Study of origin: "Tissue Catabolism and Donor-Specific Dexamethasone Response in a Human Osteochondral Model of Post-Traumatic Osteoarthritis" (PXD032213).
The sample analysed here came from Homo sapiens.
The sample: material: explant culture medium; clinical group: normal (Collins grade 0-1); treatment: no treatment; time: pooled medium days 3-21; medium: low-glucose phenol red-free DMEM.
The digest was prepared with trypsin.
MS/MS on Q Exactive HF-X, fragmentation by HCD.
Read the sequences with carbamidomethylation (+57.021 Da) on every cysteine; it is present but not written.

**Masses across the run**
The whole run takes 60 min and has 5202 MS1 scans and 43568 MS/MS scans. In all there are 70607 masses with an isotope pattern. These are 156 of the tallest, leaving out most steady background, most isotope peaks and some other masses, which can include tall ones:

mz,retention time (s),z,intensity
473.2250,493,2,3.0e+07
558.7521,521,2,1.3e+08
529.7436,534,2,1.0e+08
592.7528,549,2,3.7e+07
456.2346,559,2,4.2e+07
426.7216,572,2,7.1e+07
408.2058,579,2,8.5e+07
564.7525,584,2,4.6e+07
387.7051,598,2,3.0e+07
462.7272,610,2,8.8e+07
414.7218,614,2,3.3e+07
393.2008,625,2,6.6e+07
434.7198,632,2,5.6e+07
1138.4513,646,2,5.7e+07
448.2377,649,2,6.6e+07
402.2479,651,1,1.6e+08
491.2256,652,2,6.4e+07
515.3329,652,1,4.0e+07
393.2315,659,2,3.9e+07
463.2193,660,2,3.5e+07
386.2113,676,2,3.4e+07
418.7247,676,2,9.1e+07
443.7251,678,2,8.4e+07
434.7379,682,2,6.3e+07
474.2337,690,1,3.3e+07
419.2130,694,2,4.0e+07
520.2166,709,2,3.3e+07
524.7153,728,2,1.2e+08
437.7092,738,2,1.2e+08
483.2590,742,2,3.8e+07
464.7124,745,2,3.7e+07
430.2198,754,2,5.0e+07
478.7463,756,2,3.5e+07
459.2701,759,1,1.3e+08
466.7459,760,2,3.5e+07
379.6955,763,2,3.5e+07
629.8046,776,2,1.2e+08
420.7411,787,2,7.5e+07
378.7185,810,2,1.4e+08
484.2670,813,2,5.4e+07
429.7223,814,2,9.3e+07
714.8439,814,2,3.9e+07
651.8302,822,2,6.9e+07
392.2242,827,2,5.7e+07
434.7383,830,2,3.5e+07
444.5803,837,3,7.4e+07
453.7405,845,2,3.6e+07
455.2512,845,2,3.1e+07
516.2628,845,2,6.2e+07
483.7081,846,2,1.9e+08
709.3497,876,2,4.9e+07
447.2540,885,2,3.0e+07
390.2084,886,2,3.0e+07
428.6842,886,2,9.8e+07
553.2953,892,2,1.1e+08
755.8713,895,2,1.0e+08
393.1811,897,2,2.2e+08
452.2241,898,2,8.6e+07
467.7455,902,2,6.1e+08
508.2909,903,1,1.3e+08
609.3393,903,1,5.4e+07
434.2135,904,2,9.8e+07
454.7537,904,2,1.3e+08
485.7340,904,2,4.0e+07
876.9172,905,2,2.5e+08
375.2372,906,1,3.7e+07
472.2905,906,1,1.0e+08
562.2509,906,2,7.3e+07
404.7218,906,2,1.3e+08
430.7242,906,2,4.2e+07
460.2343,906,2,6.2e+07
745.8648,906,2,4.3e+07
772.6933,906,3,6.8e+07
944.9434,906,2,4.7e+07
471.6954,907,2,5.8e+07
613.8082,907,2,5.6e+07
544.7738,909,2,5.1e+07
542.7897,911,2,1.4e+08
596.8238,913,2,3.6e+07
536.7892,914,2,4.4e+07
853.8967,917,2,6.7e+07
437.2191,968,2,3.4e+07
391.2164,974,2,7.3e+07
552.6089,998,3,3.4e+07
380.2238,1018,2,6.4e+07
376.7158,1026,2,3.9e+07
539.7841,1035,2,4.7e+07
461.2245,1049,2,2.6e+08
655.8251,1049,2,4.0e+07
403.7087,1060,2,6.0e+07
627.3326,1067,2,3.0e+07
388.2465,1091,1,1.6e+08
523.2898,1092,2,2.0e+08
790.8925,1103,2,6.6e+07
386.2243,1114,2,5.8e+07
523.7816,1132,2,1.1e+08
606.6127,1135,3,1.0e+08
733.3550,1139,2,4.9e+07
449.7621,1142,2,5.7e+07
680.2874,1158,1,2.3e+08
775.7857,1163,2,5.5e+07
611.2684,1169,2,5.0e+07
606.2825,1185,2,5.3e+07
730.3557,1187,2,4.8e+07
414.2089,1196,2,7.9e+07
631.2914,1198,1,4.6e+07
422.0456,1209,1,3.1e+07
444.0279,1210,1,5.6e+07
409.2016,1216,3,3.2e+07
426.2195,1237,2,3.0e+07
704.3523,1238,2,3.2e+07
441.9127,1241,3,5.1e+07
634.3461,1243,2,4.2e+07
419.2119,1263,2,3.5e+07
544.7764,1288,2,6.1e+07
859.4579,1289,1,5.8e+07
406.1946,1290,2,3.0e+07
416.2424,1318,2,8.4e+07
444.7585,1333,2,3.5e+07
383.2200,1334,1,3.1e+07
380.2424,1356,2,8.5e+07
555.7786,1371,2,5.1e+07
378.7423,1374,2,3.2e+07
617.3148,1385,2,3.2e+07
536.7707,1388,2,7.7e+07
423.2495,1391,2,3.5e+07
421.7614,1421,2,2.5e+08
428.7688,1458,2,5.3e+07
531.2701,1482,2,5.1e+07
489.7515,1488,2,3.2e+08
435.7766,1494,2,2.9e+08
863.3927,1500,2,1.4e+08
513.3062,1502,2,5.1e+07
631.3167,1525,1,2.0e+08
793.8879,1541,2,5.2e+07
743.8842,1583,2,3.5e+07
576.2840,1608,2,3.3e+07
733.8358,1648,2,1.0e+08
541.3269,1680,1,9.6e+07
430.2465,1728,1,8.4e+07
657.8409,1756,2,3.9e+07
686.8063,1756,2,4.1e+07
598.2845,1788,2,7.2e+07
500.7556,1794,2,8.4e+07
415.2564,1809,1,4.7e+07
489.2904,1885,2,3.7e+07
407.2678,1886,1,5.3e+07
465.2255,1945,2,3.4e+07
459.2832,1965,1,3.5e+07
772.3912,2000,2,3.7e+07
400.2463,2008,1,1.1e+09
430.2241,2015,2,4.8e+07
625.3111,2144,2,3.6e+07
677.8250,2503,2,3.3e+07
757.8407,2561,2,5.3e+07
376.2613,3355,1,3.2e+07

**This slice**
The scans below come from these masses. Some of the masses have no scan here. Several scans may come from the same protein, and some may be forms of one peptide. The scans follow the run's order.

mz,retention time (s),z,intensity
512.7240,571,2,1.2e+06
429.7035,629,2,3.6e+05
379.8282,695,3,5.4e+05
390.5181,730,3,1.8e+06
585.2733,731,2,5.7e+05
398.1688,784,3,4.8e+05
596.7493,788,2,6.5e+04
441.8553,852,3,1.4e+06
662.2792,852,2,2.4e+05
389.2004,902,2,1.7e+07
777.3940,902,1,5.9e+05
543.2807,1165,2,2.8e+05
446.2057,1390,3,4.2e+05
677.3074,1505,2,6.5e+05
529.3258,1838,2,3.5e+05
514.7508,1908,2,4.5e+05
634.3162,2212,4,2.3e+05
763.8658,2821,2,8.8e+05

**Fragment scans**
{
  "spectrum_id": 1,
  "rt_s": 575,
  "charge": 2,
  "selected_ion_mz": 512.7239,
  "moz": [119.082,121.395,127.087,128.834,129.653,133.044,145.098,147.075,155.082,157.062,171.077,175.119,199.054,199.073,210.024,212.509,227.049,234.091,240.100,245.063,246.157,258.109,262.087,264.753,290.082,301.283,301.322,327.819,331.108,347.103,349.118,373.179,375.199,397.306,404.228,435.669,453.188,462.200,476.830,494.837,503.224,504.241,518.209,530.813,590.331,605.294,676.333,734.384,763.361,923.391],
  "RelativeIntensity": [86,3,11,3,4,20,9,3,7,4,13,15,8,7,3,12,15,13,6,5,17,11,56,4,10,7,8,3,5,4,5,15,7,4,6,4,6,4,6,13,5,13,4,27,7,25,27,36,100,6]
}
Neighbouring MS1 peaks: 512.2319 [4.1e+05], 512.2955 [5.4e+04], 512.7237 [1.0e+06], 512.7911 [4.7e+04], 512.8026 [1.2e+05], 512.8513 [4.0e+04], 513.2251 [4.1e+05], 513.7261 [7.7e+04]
Assigned peaks: {"y1+": 175.12, "y2+": 246.16, "y3+": 375.20, "y4+": 504.24, "y5+": 605.29, "y6+": 676.33, "y7+": 763.36, "y8+": 923.39, "y8++": 462.20, "b2+": 262.09, "b3+": 349.12, "y7-H2O++": 373.18, "b3-H2O+": 331.11, "a2+": 234.09, "imm. C(cam)": 133.04}
Interpretation: TCSATEEAR - 99%
Protein: Matrilin-3 (MATN3, O15232)

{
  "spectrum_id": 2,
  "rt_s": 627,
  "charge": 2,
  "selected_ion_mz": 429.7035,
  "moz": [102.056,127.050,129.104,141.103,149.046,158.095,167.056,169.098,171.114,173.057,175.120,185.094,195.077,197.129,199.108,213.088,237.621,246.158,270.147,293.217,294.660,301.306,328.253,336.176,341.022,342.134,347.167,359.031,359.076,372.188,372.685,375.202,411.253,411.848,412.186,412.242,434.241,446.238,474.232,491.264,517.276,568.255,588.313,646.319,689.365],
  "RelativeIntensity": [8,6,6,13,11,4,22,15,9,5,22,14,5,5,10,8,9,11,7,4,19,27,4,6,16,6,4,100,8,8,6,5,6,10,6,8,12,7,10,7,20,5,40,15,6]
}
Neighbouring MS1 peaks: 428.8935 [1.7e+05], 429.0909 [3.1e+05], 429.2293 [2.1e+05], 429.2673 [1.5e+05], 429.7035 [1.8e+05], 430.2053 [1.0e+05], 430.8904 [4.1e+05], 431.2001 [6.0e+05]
Assigned peaks: {"y1+": 175.12, "y2+": 246.16, "y3+": 375.20, "y4+": 446.24, "y5+": 517.28, "y6+": 646.32, "y7++": 372.19, "b2+": 213.09, "b3+": 342.13, "y1-NH3+": 158.10, "b2-H2O+": 195.08, "a2+": 185.09, "imm. E": 102.06, "y7++ iso1": 372.69}
Interpretation: DPEAAEAR - 99%
Protein: Versican core protein (VCAN, P13611)
Probable co-eluting peptide: APTPGTASR, 2+, precursor 429.23. Ions: b2+ 169.10, b3+ 270.15, y4+ 434.24, y5+ 491.26, y6+ 588.31, y7+ 689.37

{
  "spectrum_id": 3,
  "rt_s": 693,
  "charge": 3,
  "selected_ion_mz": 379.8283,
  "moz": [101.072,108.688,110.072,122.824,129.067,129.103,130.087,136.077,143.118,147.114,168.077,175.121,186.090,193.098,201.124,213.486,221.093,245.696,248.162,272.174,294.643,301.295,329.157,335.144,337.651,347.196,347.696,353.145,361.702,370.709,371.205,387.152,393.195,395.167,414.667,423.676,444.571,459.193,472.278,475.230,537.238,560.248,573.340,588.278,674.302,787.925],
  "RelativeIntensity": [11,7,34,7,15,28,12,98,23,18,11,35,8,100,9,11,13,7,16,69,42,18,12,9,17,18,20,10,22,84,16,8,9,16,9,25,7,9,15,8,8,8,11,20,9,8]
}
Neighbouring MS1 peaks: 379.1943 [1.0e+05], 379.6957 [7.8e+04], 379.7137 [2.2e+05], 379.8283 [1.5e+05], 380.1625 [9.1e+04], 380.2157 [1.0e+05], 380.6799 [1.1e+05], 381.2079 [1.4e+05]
Assigned peaks: {"y1+": 147.11, "y2+": 248.16, "y4+": 537.24, "y5+": 674.30, "y5++": 337.65, "y6++": 395.17, "y7++": 423.68, "y8++": 459.19, "b2+": 221.09, "y1-H2O+": 129.10, "y1-NH3+": 130.09, "y7-H2O++": 414.67, "a2+": 193.10, "imm. H": 110.07, "imm. Y": 136.08}
Interpretation: GYAGN[Deamidated]HCETK - 98%
Protein: Lactadherin (MFGE8, Q08431)

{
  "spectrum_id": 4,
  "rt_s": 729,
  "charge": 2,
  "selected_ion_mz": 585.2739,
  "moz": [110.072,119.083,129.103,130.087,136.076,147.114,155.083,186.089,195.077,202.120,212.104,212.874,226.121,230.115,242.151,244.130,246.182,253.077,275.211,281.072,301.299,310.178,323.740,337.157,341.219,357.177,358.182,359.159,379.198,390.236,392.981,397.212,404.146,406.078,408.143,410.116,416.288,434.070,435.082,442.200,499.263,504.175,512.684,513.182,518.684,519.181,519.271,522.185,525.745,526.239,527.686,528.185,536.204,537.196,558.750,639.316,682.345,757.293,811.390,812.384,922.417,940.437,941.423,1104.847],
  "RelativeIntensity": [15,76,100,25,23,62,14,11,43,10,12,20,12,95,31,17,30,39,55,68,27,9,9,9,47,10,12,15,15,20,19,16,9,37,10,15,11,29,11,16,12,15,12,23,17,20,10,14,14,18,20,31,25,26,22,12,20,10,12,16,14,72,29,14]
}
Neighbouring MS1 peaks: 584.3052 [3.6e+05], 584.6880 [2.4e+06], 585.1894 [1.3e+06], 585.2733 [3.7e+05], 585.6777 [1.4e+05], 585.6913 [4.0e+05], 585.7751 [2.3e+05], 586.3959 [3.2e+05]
Assigned peaks: {"y1+": 147.11, "y2+": 275.21, "y3+": 390.24, "y5+": 682.35, "y6+": 811.39, "y7+": 940.44, "b2+": 230.12, "b3+": 359.16, "y1-H2O+": 129.10, "y1-NH3+": 130.09, "y7-H2O+": 922.42, "y8-H2O++": 525.75, "y8-NH3++": 526.24, "b2-H2O+": 212.10, "a2+": 202.12, "YED internal": 408.14, "imm. Y": 136.08}
Interpretation: TQEEYEDKK - 99%
Protein: Versican core protein (VCAN, P13611)

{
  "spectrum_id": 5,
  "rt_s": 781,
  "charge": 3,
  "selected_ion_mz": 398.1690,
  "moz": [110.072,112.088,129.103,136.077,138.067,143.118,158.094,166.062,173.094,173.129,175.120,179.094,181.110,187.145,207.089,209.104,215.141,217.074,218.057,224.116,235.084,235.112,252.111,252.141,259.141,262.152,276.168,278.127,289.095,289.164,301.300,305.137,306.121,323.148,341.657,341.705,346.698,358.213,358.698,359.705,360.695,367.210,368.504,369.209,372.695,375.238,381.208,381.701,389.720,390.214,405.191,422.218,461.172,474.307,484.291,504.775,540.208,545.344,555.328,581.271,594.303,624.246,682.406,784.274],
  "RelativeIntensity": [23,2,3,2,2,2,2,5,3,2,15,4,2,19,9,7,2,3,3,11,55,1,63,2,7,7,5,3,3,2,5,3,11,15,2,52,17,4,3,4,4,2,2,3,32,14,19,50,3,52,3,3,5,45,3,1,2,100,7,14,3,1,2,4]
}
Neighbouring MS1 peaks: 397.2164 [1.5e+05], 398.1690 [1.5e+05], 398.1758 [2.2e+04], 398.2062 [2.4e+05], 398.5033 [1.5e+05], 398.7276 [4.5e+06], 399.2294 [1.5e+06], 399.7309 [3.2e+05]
Assigned peaks: {"y1+": 175.12, "y2+": 262.15, "y5+": 624.25, "y6+": 784.27, "y7++": 461.17, "y9++": 540.21, "y1-NH3+": 158.09, "a2+": 173.13, "imm. H": 110.07, "imm. R-NH3": 112.09}
Interpretation: LSAHCSCDSR - 90%
Protein: Transforming growth factor beta-1 proprotein (TGFB1, P01137)

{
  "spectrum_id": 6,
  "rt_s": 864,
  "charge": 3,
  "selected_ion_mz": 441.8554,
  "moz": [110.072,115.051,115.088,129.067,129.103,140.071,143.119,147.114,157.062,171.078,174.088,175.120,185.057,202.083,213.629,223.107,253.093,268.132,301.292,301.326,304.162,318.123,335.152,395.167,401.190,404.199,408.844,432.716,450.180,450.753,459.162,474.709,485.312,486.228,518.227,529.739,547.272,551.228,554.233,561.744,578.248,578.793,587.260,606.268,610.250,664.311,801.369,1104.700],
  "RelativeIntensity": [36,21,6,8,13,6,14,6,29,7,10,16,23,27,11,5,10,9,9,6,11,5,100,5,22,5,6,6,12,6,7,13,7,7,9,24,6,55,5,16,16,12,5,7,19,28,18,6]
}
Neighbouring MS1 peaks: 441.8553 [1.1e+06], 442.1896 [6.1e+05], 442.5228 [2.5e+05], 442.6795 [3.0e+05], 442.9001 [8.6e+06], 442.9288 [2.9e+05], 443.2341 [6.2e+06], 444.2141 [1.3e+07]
Assigned peaks: {"y1+": 175.12, "y2+": 335.15, "y3+": 450.18, "y4+": 551.23, "y5+": 664.31, "y6+": 801.37, "y6++": 401.19, "y7++": 474.71, "y8++": 518.23, "y9++": 561.74, "b2+": 202.08, "y2-NH3+": 318.12, "y8-CH4SO++": 486.23, "y9-CH4SO++": 529.74, "y10-NH3++": 610.25, "b2-NH3+": 185.06, "a2+": 174.09, "SSM[Oxidation]H internal": 459.16, "imm. H": 110.07}
Interpretation: SNSSM[Oxidation]HITDCR - 99%
Protein: Ribonuclease pancreatic (RNASE1, P07998)

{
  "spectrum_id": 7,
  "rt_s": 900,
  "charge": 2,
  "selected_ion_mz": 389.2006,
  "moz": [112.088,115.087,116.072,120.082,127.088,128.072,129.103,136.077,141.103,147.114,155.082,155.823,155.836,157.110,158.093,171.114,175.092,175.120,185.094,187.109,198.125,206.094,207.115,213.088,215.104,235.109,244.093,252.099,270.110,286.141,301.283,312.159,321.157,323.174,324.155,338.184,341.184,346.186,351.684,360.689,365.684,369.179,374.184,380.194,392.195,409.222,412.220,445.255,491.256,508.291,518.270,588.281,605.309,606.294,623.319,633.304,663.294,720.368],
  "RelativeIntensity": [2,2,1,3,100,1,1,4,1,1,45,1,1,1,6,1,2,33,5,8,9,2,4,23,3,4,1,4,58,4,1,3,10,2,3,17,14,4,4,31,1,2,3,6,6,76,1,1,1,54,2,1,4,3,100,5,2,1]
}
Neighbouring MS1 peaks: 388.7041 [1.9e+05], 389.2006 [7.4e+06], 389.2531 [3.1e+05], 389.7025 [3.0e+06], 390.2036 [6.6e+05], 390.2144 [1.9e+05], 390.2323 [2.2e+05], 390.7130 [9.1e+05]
Assigned peaks: {"y1+": 175.12, "y2+": 338.18, "y3+": 409.22, "y4+": 508.29, "y5+": 623.32, "y6+": 720.37, "y6++": 360.69, "b2+": 155.08, "b3+": 270.11, "b4+": 369.18, "y1-H2O+": 157.11, "y1-NH3+": 158.09, "y2-NH3+": 321.16, "y3-NH3+": 392.20, "y5-H2O+": 605.31, "y5-NH3+": 606.29, "y6-H2O++": 351.68, "b3-H2O+": 252.10, "a2+": 127.09, "a4+": 341.18, "precursor-H2O++": 380.19, "VA internal": 171.11, "PD-CO internal": 185.09, "DV-CO internal": 187.11, "AY-CO internal": 207.12, "PD internal": 213.09, "DV internal": 215.10, "AY internal": 235.11, "DVA internal": 286.14, "PDV internal": 312.16, "imm. R-NH3": 112.09, "imm. Y": 136.08}
Interpretation: GPDVAYR - 99%
Protein: Collagen alpha-1(V) chain (COL5A1, P20908)

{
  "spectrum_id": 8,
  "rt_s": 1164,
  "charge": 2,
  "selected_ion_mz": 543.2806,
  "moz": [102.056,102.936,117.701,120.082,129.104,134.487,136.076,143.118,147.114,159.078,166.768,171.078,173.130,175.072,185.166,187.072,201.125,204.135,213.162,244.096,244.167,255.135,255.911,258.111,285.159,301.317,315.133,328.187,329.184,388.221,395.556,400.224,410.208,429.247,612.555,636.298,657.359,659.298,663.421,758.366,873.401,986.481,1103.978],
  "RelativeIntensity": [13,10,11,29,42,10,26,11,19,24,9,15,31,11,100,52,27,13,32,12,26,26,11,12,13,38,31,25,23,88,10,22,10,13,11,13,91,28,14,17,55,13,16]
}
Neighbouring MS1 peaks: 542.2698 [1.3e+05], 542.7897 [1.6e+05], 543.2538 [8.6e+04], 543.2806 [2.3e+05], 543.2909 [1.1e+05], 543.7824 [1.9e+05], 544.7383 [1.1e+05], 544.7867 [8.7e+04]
Assigned peaks: {"y1+": 147.11, "y2+": 244.17, "y4+": 429.25, "y6+": 659.30, "y7+": 758.37, "y8+": 873.40, "y9+": 986.48, "b2+": 213.16, "b3+": 328.19, "y1-H2O+": 129.10, "a2+": 185.17}
Interpretation: VLDVN[Deamidated]DNAPK - 90%
Protein: Cadherin-11 (CDH11, P55287)

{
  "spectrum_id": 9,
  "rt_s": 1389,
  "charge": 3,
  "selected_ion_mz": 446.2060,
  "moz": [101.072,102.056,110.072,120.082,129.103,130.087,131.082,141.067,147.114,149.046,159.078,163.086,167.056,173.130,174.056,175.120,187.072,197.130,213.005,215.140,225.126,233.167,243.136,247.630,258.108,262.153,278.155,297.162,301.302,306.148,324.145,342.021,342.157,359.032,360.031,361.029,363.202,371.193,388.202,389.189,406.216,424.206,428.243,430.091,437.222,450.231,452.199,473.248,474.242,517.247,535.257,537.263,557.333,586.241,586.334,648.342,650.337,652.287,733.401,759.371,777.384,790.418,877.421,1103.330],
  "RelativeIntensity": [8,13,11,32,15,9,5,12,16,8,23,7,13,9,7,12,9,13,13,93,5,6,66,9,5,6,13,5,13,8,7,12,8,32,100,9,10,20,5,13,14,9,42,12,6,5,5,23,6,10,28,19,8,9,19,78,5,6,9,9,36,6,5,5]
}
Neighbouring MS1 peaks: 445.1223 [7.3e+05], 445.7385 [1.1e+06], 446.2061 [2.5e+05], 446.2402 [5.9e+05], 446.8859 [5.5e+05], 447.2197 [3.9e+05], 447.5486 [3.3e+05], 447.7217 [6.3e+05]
Assigned peaks: {"y1+": 175.12, "y2+": 262.15, "y3+": 363.20, "y4+": 450.23, "y5+": 537.26, "y6+": 652.29, "b3+": 342.16, "b5+": 586.24, "b3-H2O+": 324.15, "imm. H": 110.07, "imm. F": 120.08}
Interpretation: GFHPM[Oxidation]VDSSTSR - 90%
Protein: Chitinase-3-like protein 2 (CHI3L2, Q15782)
Probable co-eluting peptide: TGFLSNPR, 2+, precursor 446.24. Ions: b2+ 159.08, b3+ 306.15, y4+ 473.25, y5+ 586.33, y6+ 733.40, y7+ 790.42

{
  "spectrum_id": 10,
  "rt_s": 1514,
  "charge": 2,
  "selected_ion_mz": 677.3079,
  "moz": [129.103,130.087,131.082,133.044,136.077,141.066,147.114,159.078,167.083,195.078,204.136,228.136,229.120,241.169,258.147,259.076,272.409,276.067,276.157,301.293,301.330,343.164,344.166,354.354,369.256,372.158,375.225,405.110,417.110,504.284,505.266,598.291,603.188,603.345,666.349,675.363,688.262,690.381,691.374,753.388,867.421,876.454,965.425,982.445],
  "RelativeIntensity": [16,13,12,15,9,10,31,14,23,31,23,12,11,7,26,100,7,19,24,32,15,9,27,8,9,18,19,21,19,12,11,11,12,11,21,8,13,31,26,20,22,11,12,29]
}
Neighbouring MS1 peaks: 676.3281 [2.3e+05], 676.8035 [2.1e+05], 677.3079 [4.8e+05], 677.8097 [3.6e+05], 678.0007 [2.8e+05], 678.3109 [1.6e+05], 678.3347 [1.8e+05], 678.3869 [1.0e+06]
Assigned peaks: {"y1+": 147.11, "y2+": 276.16, "y3+": 375.23, "y5+": 666.35, "y6+": 753.39, "y7+": 867.42, "y8+": 982.45, "b2+": 259.08, "b3+": 372.16, "b6+": 688.26, "y1-H2O+": 129.10, "y1-NH3+": 130.09, "y2-H2O+": 258.15, "y8-NH3+": 965.43, "b2-CH4SO+": 195.08, "a3+": 344.17, "QV internal": 228.14, "ID internal": 229.12, "IDN internal": 343.16, "imm. Y": 136.08}
Interpretation: [Gln->pyro-Glu]-QM[Oxidation]IDNSYQVEK - 99%
Protein: Chitinase-3-like protein 2 (CHI3L2, Q15782)

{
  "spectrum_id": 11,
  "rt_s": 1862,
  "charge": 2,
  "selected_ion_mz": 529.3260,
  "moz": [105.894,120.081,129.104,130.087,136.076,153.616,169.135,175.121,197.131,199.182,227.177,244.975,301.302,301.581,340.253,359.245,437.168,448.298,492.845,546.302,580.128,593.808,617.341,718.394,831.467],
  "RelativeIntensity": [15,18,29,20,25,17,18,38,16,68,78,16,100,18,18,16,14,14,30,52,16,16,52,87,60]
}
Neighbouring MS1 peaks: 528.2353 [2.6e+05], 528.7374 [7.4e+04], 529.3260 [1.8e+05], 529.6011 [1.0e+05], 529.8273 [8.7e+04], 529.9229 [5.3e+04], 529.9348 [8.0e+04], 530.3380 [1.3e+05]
Assigned peaks: {"y1+": 175.12, "y6+": 546.30, "y7+": 617.34, "y8+": 718.39, "y9+": 831.47, "b2+": 227.18, "a2+": 199.18}
Interpretation: LLLTAGVSAGR - 99%
Protein: Chitinase-3-like protein 2 (CHI3L2, Q15782)

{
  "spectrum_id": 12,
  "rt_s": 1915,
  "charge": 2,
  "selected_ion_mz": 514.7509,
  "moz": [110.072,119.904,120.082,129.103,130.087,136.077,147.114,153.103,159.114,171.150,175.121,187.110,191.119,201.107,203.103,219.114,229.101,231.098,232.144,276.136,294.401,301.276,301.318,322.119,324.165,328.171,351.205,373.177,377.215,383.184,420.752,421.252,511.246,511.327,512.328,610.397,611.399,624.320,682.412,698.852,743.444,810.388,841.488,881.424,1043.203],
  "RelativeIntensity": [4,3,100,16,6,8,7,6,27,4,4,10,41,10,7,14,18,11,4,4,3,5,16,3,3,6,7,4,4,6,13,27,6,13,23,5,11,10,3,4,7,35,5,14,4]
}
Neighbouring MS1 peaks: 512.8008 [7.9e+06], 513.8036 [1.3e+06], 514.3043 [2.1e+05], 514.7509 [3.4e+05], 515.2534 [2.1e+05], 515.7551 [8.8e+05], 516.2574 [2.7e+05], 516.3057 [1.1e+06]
Assigned peaks: {"y1+": 147.11, "y3+": 351.21, "y5+": 624.32, "y7+": 810.39, "y8+": 881.42, "b2+": 219.11, "b3+": 276.14, "y1-H2O+": 129.10, "y1-NH3+": 130.09, "a2+": 191.12, "imm. F": 120.08}
Interpretation: FAGEICGFK - 99%
Protein: a variant or close relative of Calsyntenin-1 (CLSTN1, O94985)

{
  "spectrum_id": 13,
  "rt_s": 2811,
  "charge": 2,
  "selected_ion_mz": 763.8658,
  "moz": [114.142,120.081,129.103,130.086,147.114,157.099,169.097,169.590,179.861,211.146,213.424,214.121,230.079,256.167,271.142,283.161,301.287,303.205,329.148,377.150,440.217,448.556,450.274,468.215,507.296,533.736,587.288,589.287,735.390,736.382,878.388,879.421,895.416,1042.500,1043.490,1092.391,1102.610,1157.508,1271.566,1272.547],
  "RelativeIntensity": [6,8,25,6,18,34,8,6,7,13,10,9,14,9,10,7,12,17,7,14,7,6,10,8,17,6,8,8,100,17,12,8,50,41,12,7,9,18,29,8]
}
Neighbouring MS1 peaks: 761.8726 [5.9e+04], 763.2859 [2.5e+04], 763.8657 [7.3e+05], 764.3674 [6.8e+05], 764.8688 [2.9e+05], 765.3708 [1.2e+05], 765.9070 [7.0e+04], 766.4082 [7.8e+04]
Assigned peaks: {"y1+": 147.11, "y3+": 303.21, "y4+": 450.27, "y5+": 507.30, "y7+": 735.39, "y8+": 895.42, "y9+": 1042.50, "y11+": 1271.57, "b2+": 157.10, "b3+": 256.17, "y1-NH3+": 130.09, "y8-NH3+": 878.39, "b5-NH3+": 468.22, "a2+": 129.10, "VN internal": 214.12, "ND internal": 230.08, "GVN internal": 271.14, "VND internal": 329.15, "NDF internal": 377.15, "PMGFGV internal": 589.29, "imm. F": 120.08, "y7+ iso1": 736.38, "y9+ iso1": 1043.49}
Interpretation: VGVNDFCPMGFGVK - 99%
Protein: Biglycan (BGN, P21810)

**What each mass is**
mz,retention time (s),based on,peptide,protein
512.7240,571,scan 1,TCSATEEAR,MATN3
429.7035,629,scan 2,DPEAAEAR,VCAN
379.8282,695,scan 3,GYAGN[Deamidated]HCETK,MFGE8
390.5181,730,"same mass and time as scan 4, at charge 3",TQEEYEDKK,VCAN
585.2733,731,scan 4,TQEEYEDKK,VCAN
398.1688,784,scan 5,LSAHCSCDSR,TGFB1
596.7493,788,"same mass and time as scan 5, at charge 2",LSAHCSCDSR,TGFB1
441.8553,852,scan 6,SNSSM[Oxidation]HITDCR,RNASE1
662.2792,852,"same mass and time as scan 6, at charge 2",SNSSM[Oxidation]HITDCR,RNASE1
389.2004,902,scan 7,GPDVAYR,COL5A1
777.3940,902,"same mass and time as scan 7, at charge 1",GPDVAYR,COL5A1
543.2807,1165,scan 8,VLDVN[Deamidated]DNAPK,CDH11
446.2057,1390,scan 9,GFHPM[Oxidation]VDSSTSR,CHI3L2
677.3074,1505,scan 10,[Gln->pyro-Glu]-QM[Oxidation]IDNSYQVEK,CHI3L2
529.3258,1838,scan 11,LLLTAGVSAGR,CHI3L2
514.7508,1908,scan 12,FAGEICGFK,a variant or close relative of CLSTN1
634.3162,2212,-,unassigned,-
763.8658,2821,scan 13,VGVNDFCPMGFGVK,BGN

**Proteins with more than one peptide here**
- Scans 2 and 4: 2 peptides of Versican core protein (VCAN, P13611). These scans cover residues 1423-1430 and 2747-2755 of its 3396 residues.
- Scans 9, 10 and 11: 3 peptides of Chitinase-3-like protein 2 (CHI3L2, Q15782). These scans cover residues 110-121 and 178-199 of its 390 residues.